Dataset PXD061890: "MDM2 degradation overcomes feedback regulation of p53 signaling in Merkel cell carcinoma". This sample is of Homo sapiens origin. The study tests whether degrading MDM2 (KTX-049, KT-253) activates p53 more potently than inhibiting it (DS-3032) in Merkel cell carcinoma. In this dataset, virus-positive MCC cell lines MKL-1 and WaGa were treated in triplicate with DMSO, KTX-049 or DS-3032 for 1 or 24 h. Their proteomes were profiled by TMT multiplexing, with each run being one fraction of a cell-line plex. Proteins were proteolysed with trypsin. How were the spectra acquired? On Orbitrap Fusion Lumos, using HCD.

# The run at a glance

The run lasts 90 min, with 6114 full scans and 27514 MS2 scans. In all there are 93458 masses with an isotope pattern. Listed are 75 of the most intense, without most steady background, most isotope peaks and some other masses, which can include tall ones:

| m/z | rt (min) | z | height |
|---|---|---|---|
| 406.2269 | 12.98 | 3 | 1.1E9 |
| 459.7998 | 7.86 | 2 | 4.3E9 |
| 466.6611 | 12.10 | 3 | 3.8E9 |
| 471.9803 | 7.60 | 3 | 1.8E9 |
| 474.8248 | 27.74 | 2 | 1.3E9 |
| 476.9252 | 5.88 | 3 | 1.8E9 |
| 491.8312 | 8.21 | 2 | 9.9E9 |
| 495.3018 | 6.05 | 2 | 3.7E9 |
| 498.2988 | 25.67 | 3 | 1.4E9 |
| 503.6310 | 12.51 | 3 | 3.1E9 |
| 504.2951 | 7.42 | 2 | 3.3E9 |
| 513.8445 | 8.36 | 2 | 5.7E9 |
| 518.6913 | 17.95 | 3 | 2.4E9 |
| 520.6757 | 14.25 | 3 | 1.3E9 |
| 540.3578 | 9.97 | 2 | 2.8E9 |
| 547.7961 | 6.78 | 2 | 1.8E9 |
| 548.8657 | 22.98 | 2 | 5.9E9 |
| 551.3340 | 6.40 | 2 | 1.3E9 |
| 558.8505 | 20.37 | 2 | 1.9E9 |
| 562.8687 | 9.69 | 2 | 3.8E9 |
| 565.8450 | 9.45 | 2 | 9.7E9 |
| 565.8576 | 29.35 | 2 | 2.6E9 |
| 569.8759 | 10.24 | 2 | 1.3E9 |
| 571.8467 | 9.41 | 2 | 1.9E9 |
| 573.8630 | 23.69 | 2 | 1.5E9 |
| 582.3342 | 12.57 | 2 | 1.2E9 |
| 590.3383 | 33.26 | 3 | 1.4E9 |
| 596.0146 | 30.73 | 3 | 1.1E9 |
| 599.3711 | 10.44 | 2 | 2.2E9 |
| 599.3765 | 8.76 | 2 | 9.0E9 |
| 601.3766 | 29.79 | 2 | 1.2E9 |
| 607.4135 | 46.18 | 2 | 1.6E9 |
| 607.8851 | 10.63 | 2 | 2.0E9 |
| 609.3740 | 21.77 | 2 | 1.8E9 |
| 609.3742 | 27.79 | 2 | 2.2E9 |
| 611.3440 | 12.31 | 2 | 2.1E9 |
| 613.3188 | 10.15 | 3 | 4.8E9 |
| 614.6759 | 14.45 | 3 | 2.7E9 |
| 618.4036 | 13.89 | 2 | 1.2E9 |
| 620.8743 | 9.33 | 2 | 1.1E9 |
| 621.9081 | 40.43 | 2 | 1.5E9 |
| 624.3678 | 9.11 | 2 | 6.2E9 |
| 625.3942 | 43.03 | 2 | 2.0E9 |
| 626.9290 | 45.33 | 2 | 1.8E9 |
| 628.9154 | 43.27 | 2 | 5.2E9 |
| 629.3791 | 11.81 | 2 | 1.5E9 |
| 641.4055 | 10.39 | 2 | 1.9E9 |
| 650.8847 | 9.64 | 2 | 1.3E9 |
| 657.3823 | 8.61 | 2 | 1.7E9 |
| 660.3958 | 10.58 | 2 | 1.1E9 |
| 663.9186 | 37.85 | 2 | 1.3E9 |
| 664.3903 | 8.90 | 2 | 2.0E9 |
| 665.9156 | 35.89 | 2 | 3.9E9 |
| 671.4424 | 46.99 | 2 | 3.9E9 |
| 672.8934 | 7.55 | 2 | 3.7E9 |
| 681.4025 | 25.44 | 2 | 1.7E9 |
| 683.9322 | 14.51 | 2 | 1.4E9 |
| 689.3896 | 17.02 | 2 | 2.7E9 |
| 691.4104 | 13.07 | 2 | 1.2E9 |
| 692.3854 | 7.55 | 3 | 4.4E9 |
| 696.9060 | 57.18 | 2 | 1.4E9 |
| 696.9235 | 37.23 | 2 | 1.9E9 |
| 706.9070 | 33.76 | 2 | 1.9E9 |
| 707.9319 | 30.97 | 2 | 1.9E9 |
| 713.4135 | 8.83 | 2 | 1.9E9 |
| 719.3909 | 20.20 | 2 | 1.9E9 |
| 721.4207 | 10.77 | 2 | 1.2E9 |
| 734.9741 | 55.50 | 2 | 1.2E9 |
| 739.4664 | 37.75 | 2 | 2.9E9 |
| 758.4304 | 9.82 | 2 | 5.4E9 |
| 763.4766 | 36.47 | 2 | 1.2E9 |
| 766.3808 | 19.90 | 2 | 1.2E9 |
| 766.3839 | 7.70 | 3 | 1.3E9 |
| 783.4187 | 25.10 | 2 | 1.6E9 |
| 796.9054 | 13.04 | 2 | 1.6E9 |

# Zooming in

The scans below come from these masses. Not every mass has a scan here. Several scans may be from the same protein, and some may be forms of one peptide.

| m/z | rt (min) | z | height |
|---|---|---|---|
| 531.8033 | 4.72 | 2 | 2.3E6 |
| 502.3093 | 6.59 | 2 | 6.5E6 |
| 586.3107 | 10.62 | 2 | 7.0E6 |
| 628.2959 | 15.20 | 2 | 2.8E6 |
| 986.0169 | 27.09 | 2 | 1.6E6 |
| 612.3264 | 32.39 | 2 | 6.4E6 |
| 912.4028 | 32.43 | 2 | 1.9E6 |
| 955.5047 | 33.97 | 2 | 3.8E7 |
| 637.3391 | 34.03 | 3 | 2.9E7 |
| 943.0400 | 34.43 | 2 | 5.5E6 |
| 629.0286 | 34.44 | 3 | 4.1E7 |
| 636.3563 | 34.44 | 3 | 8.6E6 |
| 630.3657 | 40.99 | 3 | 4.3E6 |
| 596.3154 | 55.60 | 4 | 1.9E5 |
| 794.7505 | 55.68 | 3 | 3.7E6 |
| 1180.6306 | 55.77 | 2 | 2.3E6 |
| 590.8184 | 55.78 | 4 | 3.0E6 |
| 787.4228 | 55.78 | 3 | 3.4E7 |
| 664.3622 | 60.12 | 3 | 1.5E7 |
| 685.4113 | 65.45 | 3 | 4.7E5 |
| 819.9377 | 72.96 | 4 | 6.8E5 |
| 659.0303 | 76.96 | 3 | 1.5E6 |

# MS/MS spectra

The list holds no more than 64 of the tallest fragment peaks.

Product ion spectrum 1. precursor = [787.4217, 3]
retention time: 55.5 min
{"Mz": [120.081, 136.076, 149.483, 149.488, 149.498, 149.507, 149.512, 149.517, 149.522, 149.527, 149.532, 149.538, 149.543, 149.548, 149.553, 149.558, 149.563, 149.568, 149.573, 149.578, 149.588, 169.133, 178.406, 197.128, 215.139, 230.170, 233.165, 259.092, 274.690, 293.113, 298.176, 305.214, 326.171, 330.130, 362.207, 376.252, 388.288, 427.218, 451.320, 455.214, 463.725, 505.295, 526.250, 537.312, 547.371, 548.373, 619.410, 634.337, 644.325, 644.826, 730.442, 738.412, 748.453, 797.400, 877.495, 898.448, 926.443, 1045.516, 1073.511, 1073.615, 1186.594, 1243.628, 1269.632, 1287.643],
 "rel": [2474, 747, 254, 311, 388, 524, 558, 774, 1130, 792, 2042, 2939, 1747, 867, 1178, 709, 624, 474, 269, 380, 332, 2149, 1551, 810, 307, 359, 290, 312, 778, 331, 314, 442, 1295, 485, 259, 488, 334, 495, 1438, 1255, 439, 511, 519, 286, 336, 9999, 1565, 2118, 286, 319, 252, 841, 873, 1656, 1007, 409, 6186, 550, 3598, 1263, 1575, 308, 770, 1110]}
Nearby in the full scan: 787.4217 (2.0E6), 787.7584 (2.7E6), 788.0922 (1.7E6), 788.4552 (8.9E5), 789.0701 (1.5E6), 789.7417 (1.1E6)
Peak annotations:
* 451.320 = y1 +K[+304.2071]
* 548.373 = y2 +P
* 274.690 = y2++
* 619.410 = y3 +A
* 748.453 = y4 +E
* 877.495 = y5 +E
* 1073.615 = y7 +PV
* 537.312 = y7++
* 376.252 = b1 +[+304.2071]-A
* 505.295 = b2 +E
* 634.337 = b3 +E
* 797.400 = b4 +Y
* 926.443 = b5 +E
* 1073.511 = b6 +F
* 1186.594 = b7 +L
* 1287.643 = b8 +T
* 730.442 = y4-H2O
* 1269.632 = b8-H2O
* 898.448 = a5
* 1045.516 = a6
* 169.133 = int. PV-CO
* 197.128 = int. PV
* 215.139 = int. LT
* 259.092 = int. EE
* 293.113 = int. EY
* 298.176 = int. TPV
* 326.171 = int. PVE
* 330.130 = int. EEA
* 362.207 = int. FLT
* 427.218 = int. TPVE
* 455.214 = int. PVEE
* 526.250 = int. PVEEA
* 120.081 = F immonium
* 136.076 = Y immonium
* 305.214 = tag ion
Interpretation: [+304.2071]-AEEYEFLTPVEEAPK[+304.2071] - 0.99
Source protein: Rho GDP-dissociation inhibitor 1 (ARHGDIA, P52565)

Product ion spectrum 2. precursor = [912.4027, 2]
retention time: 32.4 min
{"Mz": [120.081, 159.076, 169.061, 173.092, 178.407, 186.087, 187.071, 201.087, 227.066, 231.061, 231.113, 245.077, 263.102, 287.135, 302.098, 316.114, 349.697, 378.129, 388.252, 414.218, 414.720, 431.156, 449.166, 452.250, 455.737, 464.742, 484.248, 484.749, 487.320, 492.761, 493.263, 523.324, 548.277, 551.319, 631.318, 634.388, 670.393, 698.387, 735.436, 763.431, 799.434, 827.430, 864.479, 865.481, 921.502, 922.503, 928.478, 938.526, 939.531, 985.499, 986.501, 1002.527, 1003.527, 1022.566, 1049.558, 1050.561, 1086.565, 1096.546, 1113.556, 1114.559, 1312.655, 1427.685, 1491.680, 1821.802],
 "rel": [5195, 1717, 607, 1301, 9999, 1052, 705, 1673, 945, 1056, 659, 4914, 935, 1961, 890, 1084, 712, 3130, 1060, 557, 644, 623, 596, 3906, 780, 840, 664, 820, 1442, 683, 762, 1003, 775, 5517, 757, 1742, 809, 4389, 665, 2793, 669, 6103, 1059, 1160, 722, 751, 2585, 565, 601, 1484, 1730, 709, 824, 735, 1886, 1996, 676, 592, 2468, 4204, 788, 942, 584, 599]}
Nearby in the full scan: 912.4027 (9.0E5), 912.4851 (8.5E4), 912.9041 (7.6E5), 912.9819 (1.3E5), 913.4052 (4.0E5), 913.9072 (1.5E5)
Peak annotations:
* 452.250 = b1 +[+304.2071]-M[+15.9949]
* 551.319 = b2 +V
* 698.387 = b3 +F
* 827.430 = b4 +E
* 928.478 = b5 +T
* 985.499 = b6 +G
* 1113.556 = b7 +Q
* 245.077 = y2-H2O
* 316.114 = y3-H2O
* 487.320 = b2-CH4SO
* 634.388 = b3-CH4SO
* 763.431 = b4-CH4SO
* 864.479 = b5-CH4SO
* 921.502 = b6-CH4SO
* 1049.558 = b7-CH4SO
* 523.324 = a2
* 670.393 = a3
* 799.434 = a4
* 287.135 = int. TGQ
* 302.098 = int. DDA
* 378.129 = int. FDD
* 449.166 = int. FDDA
* 120.081 = F immonium
* 865.481 = b5-CH4SO iso1
* 922.503 = b6-CH4SO iso1
* 986.501 = b6 iso1
* 1050.561 = b7-CH4SO iso1
Interpretation: [+304.2071]-M[+15.9949]VFETGQFDDAED - 0.99
Source protein: Coordinator of PRMT5 and differentiation stimulator (COPRS, Q9NQ92)

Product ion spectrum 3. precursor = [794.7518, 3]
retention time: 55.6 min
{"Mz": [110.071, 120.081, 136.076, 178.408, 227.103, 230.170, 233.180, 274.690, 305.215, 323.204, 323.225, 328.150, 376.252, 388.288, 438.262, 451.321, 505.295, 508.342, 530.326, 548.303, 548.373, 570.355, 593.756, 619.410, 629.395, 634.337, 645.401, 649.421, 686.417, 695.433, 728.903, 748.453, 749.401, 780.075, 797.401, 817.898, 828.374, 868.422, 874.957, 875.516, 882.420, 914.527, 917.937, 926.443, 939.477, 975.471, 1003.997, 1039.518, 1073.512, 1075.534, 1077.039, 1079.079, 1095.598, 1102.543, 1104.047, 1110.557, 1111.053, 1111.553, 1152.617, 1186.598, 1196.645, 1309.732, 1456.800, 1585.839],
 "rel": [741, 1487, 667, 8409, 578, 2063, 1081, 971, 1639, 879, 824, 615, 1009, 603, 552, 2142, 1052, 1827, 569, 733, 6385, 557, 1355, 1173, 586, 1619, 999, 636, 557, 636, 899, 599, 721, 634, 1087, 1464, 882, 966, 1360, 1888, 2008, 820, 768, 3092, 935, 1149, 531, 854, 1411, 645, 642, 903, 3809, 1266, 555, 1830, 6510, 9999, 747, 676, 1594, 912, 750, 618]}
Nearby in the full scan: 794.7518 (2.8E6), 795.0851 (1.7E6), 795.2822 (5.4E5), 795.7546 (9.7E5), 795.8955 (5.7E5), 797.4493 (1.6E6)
Against scan 1, this peptide measures about 21.99 Da heavier. Shared peaks include that scan's b5, b6, b7, y1, y2, y2++, y3 and y4. Moved by the same mass, divided by the ion's charge: that scan's y7 to 1095.598, y7++ to 548.303.
Peak annotations:
* 451.321 = y1 +K[+304.2071]
* 548.373 = y2 +P
* 274.690 = y2++
* 619.410 = y3 +A
* 748.453 = y4 +E
* 1095.598 = y7 +PVE[+21.9819]
* 548.303 = y7++
* 1196.645 = y8 +T
* 1309.732 = y9 +L
* 1456.800 = y10 +F
* 728.903 = y10++
* 1585.839 = y11 +E
* 874.957 = y12++ +Y
* 939.477 = y13++ +E
* 1003.997 = y14++ +E
* 376.252 = b1 +[+304.2071]-A
* 505.295 = b2 +E
* 634.337 = b3 +E
* 797.401 = b4 +Y
* 926.443 = b5 +E
* 1073.512 = b6 +F
* 1186.598 = b7 +L
* 120.081 = F immonium
* 136.076 = Y immonium
* 305.215 = tag ion
Interpretation: [+304.2071]-AEEYEFLTPVEEAPK[+304.2071], carrying a sodium ion in place of a proton (+21.982 Da) at an undetermined site - 0.90
Source protein: Rho GDP-dissociation inhibitor 1 (ARHGDIA, P52565)

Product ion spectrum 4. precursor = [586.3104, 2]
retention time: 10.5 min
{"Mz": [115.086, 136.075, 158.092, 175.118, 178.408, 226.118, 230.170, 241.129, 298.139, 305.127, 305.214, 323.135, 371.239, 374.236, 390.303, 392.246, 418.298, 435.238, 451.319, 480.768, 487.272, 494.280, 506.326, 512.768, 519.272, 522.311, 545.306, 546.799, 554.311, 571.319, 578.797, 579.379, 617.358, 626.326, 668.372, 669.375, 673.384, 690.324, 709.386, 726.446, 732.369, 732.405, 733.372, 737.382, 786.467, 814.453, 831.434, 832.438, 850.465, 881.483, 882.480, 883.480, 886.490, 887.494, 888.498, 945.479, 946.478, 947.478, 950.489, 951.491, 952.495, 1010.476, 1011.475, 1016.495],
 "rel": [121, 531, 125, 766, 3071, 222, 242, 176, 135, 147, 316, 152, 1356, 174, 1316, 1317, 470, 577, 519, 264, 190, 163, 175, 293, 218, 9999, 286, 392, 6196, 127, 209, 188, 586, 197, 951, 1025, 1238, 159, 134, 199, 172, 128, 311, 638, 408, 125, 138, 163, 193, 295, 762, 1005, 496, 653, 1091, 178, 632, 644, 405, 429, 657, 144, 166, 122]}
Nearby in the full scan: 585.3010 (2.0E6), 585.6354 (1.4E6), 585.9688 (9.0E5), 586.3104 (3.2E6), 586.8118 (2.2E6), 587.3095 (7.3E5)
Peak annotations:
* 175.118 = y1 +R
* 435.238 = y3 +LM[+15.9949]
* 418.298 = b1 +[+304.2071]-I
* 737.382 = b4 +M[+15.9949]GD
* 850.465 = b5 +L
* 158.092 = y1-NH3
* 305.127 = y2-NH3
* 371.239 = y3-CH4SO
* 690.324 = y6-CH4SO
* 673.384 = b4-CH4SO
* 786.467 = b5-CH4SO
* 390.303 = a1
* 709.386 = a4
* 554.311 = parent-CH4SO++
* 305.214 = tag ion
Interpretation: [+304.2071]-IM[+15.9949]GDLM[+15.9949]R - 0.90
Source protein: Nuclear pore complex protein Nup85 (NUP85, Q9BW27)

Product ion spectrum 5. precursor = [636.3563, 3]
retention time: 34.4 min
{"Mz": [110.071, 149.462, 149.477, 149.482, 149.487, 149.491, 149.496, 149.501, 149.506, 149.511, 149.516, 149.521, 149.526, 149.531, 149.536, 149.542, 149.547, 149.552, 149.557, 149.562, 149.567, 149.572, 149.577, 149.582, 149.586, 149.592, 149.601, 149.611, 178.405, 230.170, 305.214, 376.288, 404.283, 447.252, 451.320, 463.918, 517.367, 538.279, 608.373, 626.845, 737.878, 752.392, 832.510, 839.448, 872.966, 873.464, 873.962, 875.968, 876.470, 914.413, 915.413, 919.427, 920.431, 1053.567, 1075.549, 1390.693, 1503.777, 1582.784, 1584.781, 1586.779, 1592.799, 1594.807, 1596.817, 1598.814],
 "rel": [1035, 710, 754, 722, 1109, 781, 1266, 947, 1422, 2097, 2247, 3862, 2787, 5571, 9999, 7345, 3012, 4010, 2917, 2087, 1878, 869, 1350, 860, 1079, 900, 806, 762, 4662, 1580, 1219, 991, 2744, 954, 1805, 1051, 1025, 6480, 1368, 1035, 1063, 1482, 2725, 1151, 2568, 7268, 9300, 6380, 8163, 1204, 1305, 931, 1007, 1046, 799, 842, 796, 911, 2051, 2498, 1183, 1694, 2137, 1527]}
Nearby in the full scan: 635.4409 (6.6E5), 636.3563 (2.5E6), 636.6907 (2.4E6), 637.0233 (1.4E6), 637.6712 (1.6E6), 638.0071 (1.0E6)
Peak annotations: no ion series assigned
Interpretation: unassigned

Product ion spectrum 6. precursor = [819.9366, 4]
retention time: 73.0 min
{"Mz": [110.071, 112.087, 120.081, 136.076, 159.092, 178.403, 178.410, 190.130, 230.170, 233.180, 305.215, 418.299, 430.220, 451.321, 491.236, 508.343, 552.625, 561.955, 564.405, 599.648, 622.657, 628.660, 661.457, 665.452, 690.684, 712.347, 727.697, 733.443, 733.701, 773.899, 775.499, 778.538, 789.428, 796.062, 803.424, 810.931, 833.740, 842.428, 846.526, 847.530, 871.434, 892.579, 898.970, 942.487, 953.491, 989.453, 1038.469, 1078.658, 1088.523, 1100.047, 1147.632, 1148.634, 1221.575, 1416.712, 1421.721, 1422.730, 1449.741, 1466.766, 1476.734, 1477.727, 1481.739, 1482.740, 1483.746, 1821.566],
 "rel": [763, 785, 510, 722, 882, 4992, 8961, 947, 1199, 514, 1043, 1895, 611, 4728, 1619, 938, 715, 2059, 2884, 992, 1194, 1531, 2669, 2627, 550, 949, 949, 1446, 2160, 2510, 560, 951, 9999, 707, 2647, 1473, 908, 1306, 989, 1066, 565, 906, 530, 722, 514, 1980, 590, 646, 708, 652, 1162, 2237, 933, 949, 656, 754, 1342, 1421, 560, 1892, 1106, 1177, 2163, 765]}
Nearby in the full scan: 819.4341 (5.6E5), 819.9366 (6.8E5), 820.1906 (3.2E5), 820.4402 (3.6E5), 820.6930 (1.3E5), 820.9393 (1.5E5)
Peak annotations:
* 451.321 = y1 +K[+304.2071]
* 564.405 = y2 +I
* 665.452 = y3 +T
* 778.538 = y4 +L
* 892.579 = y5 +N
* 1078.658 = y6 +W
* 773.899 = b8++
* 842.428 = b9++ +H
* 561.955 = b9+++
* 898.970 = b10++ +L
* 599.648 = b10+++
* 942.487 = b11++ +S
* 628.660 = b11+++
* 690.684 = b12+++ +W
* 1100.047 = b13++ +E
* 733.701 = b13+++
* 833.740 = b15+++ +WN
* 871.434 = b16+++ +L
* 110.071 = H immonium
* 120.081 = F immonium
* 159.092 = W immonium
* 305.215 = tag ion
Interpretation: [+304.2071]-FTDDDK[+304.2071]TDHLSWEWNLTIK[+304.2071] - 0.99
Source protein: Rho GDP-dissociation inhibitor 1 (ARHGDIA, P52565)

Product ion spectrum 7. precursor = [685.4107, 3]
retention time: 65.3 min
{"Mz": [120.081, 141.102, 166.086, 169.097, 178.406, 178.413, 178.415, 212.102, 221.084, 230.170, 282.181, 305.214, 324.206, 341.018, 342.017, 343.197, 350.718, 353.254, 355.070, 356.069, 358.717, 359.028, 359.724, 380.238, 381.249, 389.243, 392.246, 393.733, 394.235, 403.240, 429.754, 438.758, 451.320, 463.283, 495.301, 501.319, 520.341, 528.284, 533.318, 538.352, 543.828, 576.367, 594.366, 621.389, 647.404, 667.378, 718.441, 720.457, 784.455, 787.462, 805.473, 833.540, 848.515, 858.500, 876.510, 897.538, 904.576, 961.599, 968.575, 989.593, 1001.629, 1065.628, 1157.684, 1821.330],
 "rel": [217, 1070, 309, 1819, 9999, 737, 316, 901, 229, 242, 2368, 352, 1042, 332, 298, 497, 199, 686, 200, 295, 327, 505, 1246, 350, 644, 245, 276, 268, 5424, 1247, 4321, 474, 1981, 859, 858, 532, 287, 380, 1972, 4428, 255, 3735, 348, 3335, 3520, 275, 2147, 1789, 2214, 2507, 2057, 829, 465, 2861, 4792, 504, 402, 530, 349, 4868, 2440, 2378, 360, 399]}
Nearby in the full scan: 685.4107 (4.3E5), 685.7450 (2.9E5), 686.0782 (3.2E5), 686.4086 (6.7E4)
Peak annotations:
* 451.320 = y1 +K[+304.2071]
* 538.352 = y2 +S
* 343.197 = y3++ +M[+15.9949]
* 784.455 = y4 +V
* 897.538 = y5 +L
* 968.575 = y6 +A
* 1065.628 = y7 +P
* 533.318 = y7++
* 392.246 = b1 +[+304.2071]-S
* 463.283 = b2 +A
* 576.367 = b3 +L
* 647.404 = b4 +A
* 718.441 = b5 +A
* 805.473 = b6 +S
* 876.510 = b7 +A
* 989.593 = b8 +L
* 1157.684 = b10 +PA
* 520.341 = y2-H2O
* 621.389 = y3-CH4SO
* 667.378 = y3-H2O
* 720.457 = y4-CH4SO
* 833.540 = y5-CH4SO
* 904.576 = y6-CH4SO
* 1001.629 = y7-CH4SO
* 501.319 = y7-CH4SO++
* 787.462 = b6-H2O
* 858.500 = b7-H2O
* 848.515 = a7
* 961.599 = a8
* 141.102 = int. PA-CO
* 169.097 = int. PA
* 282.181 = int. ALP
* 381.249 = int. PALV
* 528.284 = int. PALVM[+15.9949]
* 305.214 = tag ion
Interpretation: [+304.2071]-SALAASALPALVM[+15.9949]SK[+304.2071] - 0.99
Source protein: Large ribosomal subunit protein uL4 (RPL4, P36578)

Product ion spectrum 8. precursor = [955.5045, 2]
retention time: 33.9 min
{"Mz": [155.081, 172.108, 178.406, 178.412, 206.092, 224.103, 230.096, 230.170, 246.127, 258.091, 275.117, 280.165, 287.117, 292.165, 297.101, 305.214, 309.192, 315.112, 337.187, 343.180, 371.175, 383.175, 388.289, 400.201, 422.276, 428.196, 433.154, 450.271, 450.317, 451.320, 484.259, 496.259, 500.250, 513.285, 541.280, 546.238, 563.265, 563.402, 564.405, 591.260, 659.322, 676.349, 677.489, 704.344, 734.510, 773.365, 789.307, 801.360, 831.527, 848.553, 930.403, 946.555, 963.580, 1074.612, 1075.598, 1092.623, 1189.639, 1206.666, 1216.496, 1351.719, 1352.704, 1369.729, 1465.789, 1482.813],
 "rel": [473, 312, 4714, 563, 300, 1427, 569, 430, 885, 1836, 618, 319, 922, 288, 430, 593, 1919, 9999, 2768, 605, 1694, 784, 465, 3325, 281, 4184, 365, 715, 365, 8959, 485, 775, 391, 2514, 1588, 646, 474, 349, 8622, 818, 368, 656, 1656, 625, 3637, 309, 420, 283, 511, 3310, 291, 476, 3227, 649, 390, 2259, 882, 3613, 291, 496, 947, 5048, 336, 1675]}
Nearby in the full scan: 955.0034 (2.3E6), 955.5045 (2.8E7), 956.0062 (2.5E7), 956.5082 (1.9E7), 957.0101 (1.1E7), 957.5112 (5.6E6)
Peak annotations:
* 451.320 = y1 +K[+304.2071]
* 564.405 = y2 +I
* 677.489 = y3 +I
* 734.510 = y4 +G
* 848.553 = y5 +N
* 963.580 = y6 +D
* 1092.623 = y7 +E
* 1206.666 = y8 +N
* 1369.729 = y9 +Y
* 1482.813 = y10 +I
* 155.081 = b2 +GP
* 315.112 = b3 +C[+57.0215]
* 428.196 = b4 +I
* 541.280 = b5 +I
* 704.344 = b6 +Y
* 831.527 = y5-NH3
* 946.555 = y6-NH3
* 1074.612 = y7-H2O
* 1075.598 = y7-NH3
* 1189.639 = y8-NH3
* 1351.719 = y9-H2O
* 1352.704 = y9-NH3
* 1465.789 = y10-NH3
* 297.101 = b3-H2O
* 801.360 = b7-NH3
* 930.403 = b8-NH3
* 1216.496 = b11-NH3
* 287.117 = a3
* 400.201 = a4
* 513.285 = a5
* 676.349 = a6
* 230.096 = int. PC[+57.0215]-CO
* 258.091 = int. PC[+57.0215]
* 371.175 = int. PC[+57.0215]I
* 484.259 = int. PC[+57.0215]II
* 305.214 = tag ion
Interpretation: GPC[+57.0215]IIYNEDNGIIK[+304.2071] - 0.99
Source protein: Large ribosomal subunit protein uL4 (RPL4, P36578)

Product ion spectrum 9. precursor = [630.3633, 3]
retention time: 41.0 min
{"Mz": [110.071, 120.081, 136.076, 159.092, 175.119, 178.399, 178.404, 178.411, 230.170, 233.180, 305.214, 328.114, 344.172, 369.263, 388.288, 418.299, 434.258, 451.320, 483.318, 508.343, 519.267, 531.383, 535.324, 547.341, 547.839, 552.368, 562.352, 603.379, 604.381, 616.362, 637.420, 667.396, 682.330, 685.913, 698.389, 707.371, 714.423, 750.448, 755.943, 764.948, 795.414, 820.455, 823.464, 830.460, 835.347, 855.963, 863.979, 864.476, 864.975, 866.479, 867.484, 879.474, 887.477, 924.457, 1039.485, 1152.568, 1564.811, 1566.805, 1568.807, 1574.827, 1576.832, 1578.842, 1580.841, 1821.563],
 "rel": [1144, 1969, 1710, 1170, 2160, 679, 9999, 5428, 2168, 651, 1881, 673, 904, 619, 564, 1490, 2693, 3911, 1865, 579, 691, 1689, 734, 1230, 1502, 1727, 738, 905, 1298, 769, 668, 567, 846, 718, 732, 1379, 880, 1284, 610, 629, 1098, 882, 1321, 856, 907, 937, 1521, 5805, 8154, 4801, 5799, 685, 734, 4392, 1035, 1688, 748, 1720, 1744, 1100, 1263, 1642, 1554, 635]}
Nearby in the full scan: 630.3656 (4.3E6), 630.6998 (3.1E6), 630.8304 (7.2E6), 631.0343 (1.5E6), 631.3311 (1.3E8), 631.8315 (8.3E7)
Peak annotations:
* 175.119 = y1 +R
* 519.267 = y4 +GTW
* 682.330 = y5 +Y
* 795.414 = y6 +L
* 924.457 = y7 +E
* 1039.485 = y8 +D
* 1152.568 = y9 +L
* 369.263 = b1++ +[+304.2071]-K[+304.2071]
* 483.318 = b3++ +LD
* 547.839 = b4++ +E
* 604.381 = b5++ +L
* 685.913 = b6++ +Y
* 714.423 = b7++ +G
* 764.948 = b8++ +T
* 344.172 = y2-NH3
* 755.943 = b8-H2O++
* 136.076 = Y immonium
* 159.092 = W immonium
* 305.214 = tag ion
Interpretation: [+304.2071]-K[+304.2071]LDELYGTWR - 0.99
Source protein: Large ribosomal subunit protein uL4 (RPL4, P36578)

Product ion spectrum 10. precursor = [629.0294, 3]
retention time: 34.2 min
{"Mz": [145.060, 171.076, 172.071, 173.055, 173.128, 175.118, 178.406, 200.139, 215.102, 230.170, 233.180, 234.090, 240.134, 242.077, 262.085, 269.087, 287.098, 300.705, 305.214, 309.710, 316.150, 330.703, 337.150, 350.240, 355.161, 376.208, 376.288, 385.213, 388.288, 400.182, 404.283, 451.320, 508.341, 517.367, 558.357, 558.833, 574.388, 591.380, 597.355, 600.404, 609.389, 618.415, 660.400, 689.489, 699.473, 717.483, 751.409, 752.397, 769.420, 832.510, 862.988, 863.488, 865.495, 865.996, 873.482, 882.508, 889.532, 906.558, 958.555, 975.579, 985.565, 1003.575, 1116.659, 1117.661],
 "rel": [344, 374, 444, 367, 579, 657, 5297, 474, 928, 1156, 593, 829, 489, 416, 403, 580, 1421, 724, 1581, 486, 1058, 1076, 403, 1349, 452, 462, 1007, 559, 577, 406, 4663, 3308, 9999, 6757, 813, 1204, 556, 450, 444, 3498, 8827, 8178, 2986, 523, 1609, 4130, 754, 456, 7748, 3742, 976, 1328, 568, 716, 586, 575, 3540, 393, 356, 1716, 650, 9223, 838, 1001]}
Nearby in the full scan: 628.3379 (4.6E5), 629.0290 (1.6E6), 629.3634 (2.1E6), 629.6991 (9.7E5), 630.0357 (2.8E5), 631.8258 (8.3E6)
Peak annotations:
* 451.320 = y1 +K[+304.2071]
* 508.341 = y2 +G
* 609.389 = y3 +T
* 769.420 = y4 +C[+57.0215]
* 385.213 = y4++
* 882.508 = y5 +I
* 404.283 = b1 +[+304.2071]-V
* 517.367 = b2 +I
* 618.415 = b3 +T
* 717.483 = b4 +V
* 832.510 = b5 +D
* 889.532 = b6 +G
* 1003.575 = b7 +N
* 1116.659 = b8 +I
* 591.380 = y3-H2O
* 751.409 = y4-H2O
* 752.397 = y4-NH3
* 376.208 = y4-H2O++
* 600.404 = b3-H2O
* 699.473 = b4-H2O
* 985.565 = b7-H2O
* 376.288 = a1
* 689.489 = a4
* 975.579 = a7
* 145.060 = int. DG-CO
* 172.071 = int. GN
* 173.055 = int. DG
* 215.102 = int. VD
* 234.090 = int. C[+57.0215]T-CO
* 262.085 = int. C[+57.0215]T
* 287.098 = int. DGN
* 316.150 = int. TVD
* 400.182 = int. DGNI
* 305.214 = tag ion
* 1117.661 = b8 iso1
Interpretation: [+304.2071]-VITVDGNIC[+57.0215]TGK[+304.2071] - 0.99
Source protein: NADH dehydrogenase [ubiquinone] 1 alpha subcomplex subunit 10, mitochondrial (NDUFA10, O95299)

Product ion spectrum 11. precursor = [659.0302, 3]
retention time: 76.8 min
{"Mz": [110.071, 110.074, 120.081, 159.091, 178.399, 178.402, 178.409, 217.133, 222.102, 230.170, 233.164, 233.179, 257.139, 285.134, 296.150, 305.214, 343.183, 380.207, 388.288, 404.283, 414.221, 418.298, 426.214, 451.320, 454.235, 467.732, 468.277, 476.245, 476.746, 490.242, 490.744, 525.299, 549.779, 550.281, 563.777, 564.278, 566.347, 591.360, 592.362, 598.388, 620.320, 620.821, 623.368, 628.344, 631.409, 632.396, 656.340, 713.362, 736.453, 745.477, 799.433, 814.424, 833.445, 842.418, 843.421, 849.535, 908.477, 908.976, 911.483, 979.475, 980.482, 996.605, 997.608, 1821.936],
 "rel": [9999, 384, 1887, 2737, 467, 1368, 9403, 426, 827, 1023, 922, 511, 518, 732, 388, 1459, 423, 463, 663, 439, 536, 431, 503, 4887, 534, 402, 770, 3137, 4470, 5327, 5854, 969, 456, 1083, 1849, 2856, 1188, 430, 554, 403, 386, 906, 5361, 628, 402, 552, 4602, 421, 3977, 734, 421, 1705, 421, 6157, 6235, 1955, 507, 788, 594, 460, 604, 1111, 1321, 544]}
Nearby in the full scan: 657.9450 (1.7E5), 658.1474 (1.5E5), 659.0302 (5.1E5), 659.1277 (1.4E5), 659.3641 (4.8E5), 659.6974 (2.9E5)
Peak annotations:
* 451.320 = y1 +K[+304.2071]
* 566.347 = y2 +D
* 623.368 = y3 +G
* 736.453 = y4 +L
* 849.535 = y5 +L
* 996.605 = y6 +F
* 468.277 = b1 +[+304.2071]-Y
* 525.299 = b2 +G
* 656.340 = b3 +M
* 842.418 = b4 +W
* 979.475 = b5 +H
* 490.242 = b5++
* 563.777 = b6++ +F
* 620.320 = b7++ +L
* 628.344 = a3
* 814.424 = a4
* 257.139 = int. HF-CO
* 285.134 = int. HF
* 110.071 = H immonium
* 120.081 = F immonium
* 159.091 = W immonium
* 305.214 = tag ion
* 490.744 = b5++ iso1
* 843.421 = b4 iso1
* 997.608 = y6 iso1
Interpretation: [+304.2071]-YGMWHFLLGDK[+304.2071] - 0.99
Source protein: NADH dehydrogenase [ubiquinone] 1 alpha subcomplex subunit 10, mitochondrial (NDUFA10, O95299)

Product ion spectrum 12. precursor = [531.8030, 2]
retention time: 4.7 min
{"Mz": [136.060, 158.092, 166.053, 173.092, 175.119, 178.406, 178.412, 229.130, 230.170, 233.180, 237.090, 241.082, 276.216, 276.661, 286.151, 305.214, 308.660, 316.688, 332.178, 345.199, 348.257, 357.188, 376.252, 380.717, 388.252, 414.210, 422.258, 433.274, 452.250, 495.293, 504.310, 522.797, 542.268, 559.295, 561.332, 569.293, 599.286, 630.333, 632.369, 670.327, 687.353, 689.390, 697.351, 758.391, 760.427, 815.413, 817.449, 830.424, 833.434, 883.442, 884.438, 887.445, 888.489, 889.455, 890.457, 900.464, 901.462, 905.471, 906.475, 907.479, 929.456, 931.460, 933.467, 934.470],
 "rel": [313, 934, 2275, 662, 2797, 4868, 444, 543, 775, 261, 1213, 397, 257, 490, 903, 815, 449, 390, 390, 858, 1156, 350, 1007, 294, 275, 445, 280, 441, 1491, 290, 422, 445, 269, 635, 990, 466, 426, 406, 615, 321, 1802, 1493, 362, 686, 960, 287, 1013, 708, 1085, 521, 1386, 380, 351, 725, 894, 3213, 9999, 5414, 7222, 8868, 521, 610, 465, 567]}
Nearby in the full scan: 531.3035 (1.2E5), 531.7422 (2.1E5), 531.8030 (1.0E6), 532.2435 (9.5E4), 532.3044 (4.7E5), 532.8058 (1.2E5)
Peak annotations:
* 175.119 = y1 +R
* 559.295 = y7
* 630.333 = y8 +A
* 687.353 = y9 +G
* 376.252 = b1 +[+304.2071]-A
* 433.274 = b2 +G
* 504.310 = b3 +A
* 561.332 = b4 +G
* 632.369 = b5 +A
* 689.390 = b6 +G
* 760.427 = b7 +A
* 817.449 = b8 +G
* 888.489 = b9 +A
* 158.092 = y1-NH3
* 229.130 = y2-NH3
* 286.151 = y3-NH3
* 357.188 = y4-NH3
* 414.210 = y5-NH3
* 542.268 = y7-NH3
* 670.327 = y9-NH3
* 348.257 = a1
* 522.797 = parent-H2O++
* 305.214 = tag ion
Interpretation: [+304.2071]-AGAGAGAGAR - 0.99
Source protein: Mitochondrial carrier homolog 1 (MTCH1, Q9NZJ7) (or a close relative)

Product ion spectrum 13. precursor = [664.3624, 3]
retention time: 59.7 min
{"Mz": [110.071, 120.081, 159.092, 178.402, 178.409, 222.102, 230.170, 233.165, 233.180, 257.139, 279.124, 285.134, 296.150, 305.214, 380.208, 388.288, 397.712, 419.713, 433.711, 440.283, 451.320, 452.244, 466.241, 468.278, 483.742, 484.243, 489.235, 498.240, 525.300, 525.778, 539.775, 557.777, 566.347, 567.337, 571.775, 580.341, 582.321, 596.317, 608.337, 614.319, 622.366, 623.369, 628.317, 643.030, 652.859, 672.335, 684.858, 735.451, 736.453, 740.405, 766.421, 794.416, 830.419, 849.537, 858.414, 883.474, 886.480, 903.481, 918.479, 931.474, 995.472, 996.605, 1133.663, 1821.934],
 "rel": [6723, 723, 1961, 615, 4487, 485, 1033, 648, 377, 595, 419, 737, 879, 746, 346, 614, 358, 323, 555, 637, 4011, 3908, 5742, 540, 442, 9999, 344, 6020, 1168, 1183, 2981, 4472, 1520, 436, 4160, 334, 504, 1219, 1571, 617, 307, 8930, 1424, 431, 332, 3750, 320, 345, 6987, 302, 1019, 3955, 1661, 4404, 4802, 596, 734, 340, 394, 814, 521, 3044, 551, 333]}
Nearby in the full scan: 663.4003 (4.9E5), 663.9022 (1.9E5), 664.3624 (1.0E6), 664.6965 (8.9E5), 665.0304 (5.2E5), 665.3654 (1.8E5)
Compared with scan 11, the neutral mass is about 16.00 Da heavier. Shared peaks include scan 11's b1, b2, y1, y2, y3, y4, y5 and y6. Shifted by that mass, divided by the ion's charge: that scan's b3 to 672.335, b4 to 858.414, b5 to 995.472, b5++ to 498.240, b6++ to 571.775.
Peak annotations:
* 451.320 = y1 +K[+304.2071]
* 566.347 = y2 +D
* 623.369 = y3 +G
* 736.453 = y4 +L
* 849.537 = y5 +L
* 996.605 = y6 +F
* 1133.663 = y7 +H
* 567.337 = y7++
* 468.278 = b1 +[+304.2071]-Y
* 525.300 = b2 +G
* 672.335 = b3 +M[+15.9949]
* 858.414 = b4 +W
* 995.472 = b5 +H
* 498.240 = b5++
* 571.775 = b6++ +F
* 628.317 = b7++ +L
* 684.858 = b8++ +L
* 608.337 = b3-CH4SO
* 794.416 = b4-CH4SO
* 931.474 = b5-CH4SO
* 489.235 = b5-H2O++
* 440.283 = a1
* 830.419 = a4
* 643.030 = parent-CH4SO+++
* 257.139 = int. HF-CO
* 285.134 = int. HF
* 110.071 = H immonium
* 120.081 = F immonium
* 159.092 = W immonium
* 305.214 = tag ion
Interpretation: [+304.2071]-YGM[+15.9949]WHFLLGDK[+304.2071] - 0.99
Source protein: NADH dehydrogenase [ubiquinone] 1 alpha subcomplex subunit 10, mitochondrial (NDUFA10, O95299)

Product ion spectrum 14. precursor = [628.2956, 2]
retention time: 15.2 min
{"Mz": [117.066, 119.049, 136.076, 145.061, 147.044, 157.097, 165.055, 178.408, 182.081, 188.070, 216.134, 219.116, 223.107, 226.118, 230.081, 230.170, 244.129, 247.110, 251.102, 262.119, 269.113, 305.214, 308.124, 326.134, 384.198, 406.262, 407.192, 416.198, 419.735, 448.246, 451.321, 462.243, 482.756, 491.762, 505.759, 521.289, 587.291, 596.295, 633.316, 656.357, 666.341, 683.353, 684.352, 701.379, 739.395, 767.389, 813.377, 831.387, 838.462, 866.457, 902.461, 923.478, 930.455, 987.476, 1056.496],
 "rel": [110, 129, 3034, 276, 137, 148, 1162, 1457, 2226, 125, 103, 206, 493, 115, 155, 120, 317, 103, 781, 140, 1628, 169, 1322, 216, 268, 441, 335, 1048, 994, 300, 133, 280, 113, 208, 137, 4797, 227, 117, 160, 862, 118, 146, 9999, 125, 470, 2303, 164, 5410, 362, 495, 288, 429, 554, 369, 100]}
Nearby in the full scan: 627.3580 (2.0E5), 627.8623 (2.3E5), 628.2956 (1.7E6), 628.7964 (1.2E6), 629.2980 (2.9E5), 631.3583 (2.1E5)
Peak annotations:
* 182.081 = y1 +Y
* 269.113 = y2 +S
* 326.134 = y3 +G
* 406.262 = b1 +[+304.2071]-T
* 521.289 = b2 +D
* 684.352 = b3 +Y
* 831.387 = b4 +M[+15.9949]
* 930.455 = b5 +V
* 987.476 = b6 +G
* 251.102 = y2-H2O
* 308.124 = y3-H2O
* 407.192 = y4-H2O
* 666.341 = b3-H2O
* 767.389 = b4-CH4SO
* 813.377 = b4-H2O
* 866.457 = b5-CH4SO
* 923.478 = b6-CH4SO
* 1056.496 = b7-H2O
* 656.357 = a3
* 902.461 = a5
* 596.295 = parent-CH4SO++
* 117.066 = int. GS-CO
* 145.061 = int. GS
* 157.097 = int. VG
* 219.116 = int. M[+15.9949]V-CO
* 226.118 = int. VGS-H2O
* 244.129 = int. VGS
* 247.110 = int. M[+15.9949]V
* 136.076 = Y immonium
* 305.214 = tag ion
Interpretation: [+304.2071]-TDYM[+15.9949]VGSY - 0.99
Source protein: Rho GDP-dissociation inhibitor 1 (ARHGDIA, P52565)

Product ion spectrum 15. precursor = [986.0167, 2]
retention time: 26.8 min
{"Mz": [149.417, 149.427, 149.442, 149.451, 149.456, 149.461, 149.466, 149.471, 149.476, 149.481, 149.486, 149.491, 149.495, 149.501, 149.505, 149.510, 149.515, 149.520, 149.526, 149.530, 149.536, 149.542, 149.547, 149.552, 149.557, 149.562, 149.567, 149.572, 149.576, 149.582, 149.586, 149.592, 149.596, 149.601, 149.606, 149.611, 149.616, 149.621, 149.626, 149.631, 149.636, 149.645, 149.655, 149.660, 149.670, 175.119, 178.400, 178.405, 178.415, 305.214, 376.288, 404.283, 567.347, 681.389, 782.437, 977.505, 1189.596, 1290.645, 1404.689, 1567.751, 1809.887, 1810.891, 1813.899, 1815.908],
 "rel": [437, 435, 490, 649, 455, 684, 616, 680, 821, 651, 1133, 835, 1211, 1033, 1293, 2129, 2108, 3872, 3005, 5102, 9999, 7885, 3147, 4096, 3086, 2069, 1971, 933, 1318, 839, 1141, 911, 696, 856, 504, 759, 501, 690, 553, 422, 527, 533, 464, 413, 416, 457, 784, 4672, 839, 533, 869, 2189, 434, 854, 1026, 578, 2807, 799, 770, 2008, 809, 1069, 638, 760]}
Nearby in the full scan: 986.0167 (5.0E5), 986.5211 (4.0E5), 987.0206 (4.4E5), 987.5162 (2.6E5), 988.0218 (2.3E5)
Peak annotations:
* 175.119 = y1 +R
* 1189.596 = y10
* 1290.645 = y11 +T
* 1404.689 = y12 +N
* 1567.751 = y13 +Y
* 404.283 = b1 +[+304.2071]-V
* 567.347 = b2 +Y
* 681.389 = b3 +N
* 782.437 = b4 +T
* 376.288 = a1
* 977.505 = parent-NH3++
* 305.214 = tag ion
Interpretation: [+304.2071]-VYNTPSTSQSWLQR - 0.90
Source protein: Zinc finger protein AEBP2 (AEBP2, Q6ZN18)

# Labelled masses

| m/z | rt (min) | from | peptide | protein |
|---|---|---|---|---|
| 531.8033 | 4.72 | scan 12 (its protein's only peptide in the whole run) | [+304.2071]-AGAGAGAGAR | MTCH1 (or a close relative) (rests on one peptide) |
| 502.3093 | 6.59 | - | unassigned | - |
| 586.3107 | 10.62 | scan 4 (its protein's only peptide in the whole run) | [+304.2071]-IM[+15.9949]GDLM[+15.9949]R | NUP85 (rests on one peptide) |
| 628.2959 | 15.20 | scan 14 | [+304.2071]-TDYM[+15.9949]VGSY | ARHGDIA |
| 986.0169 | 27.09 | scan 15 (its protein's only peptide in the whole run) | [+304.2071]-VYNTPSTSQSWLQR | AEBP2 (rests on one peptide) |
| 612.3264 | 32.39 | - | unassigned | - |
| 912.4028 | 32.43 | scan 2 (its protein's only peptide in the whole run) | [+304.2071]-M[+15.9949]VFETGQFDDAED | COPRS (rests on one peptide) |
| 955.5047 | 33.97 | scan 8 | GPC[+57.0215]IIYNEDNGIIK[+304.2071] | RPL4 |
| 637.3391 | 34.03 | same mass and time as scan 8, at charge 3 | GPC[+57.0215]IIYNEDNGIIK[+304.2071] | RPL4 |
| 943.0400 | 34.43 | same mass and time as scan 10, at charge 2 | [+304.2071]-VITVDGNIC[+57.0215]TGK[+304.2071] | NDUFA10 |
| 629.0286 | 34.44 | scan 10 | [+304.2071]-VITVDGNIC[+57.0215]TGK[+304.2071] | NDUFA10 |
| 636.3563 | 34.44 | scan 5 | unassigned | - |
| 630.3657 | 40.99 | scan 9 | [+304.2071]-K[+304.2071]LDELYGTWR | RPL4 |
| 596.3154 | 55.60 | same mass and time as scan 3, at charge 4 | [+304.2071]-AEEYEFLTPVEEAPK[+304.2071] plus a sodium ion in place of a proton (+21.982 Da), site not determined | ARHGDIA |
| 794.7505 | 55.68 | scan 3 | [+304.2071]-AEEYEFLTPVEEAPK[+304.2071] and a sodium ion in place of a proton (+21.982 Da), position not fixed by the fragments | ARHGDIA |
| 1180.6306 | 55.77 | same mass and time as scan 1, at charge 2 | [+304.2071]-AEEYEFLTPVEEAPK[+304.2071] | ARHGDIA |
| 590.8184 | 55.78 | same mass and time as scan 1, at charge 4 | [+304.2071]-AEEYEFLTPVEEAPK[+304.2071] | ARHGDIA |
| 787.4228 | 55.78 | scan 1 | [+304.2071]-AEEYEFLTPVEEAPK[+304.2071] | ARHGDIA |
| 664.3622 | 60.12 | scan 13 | [+304.2071]-YGM[+15.9949]WHFLLGDK[+304.2071] | NDUFA10 |
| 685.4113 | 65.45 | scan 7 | [+304.2071]-SALAASALPALVM[+15.9949]SK[+304.2071] | RPL4 |
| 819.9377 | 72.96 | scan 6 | [+304.2071]-FTDDDK[+304.2071]TDHLSWEWNLTIK[+304.2071] | ARHGDIA |
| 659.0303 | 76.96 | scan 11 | [+304.2071]-YGMWHFLLGDK[+304.2071] | NDUFA10 |

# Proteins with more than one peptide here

- Scans 1, 3, 6 and 14: 3 peptides of Rho GDP-dissociation inhibitor 1 (ARHGDIA, P52565). These scans cover residues 142-149, 153-167 and 181-199 of its 204 residues.
- Scans 7, 8 and 9: 3 peptides of Large ribosomal subunit protein uL4 (RPL4, P36578). These scans cover residues 126-140, 206-219 and 259-268 of its 427 residues.
- Scans 10, 11 and 13: 2 peptides of NADH dehydrogenase [ubiquinone] 1 alpha subcomplex subunit 10, mitochondrial (NDUFA10, O95299). These scans cover residues 38-48 and 59-70 of its 355 residues.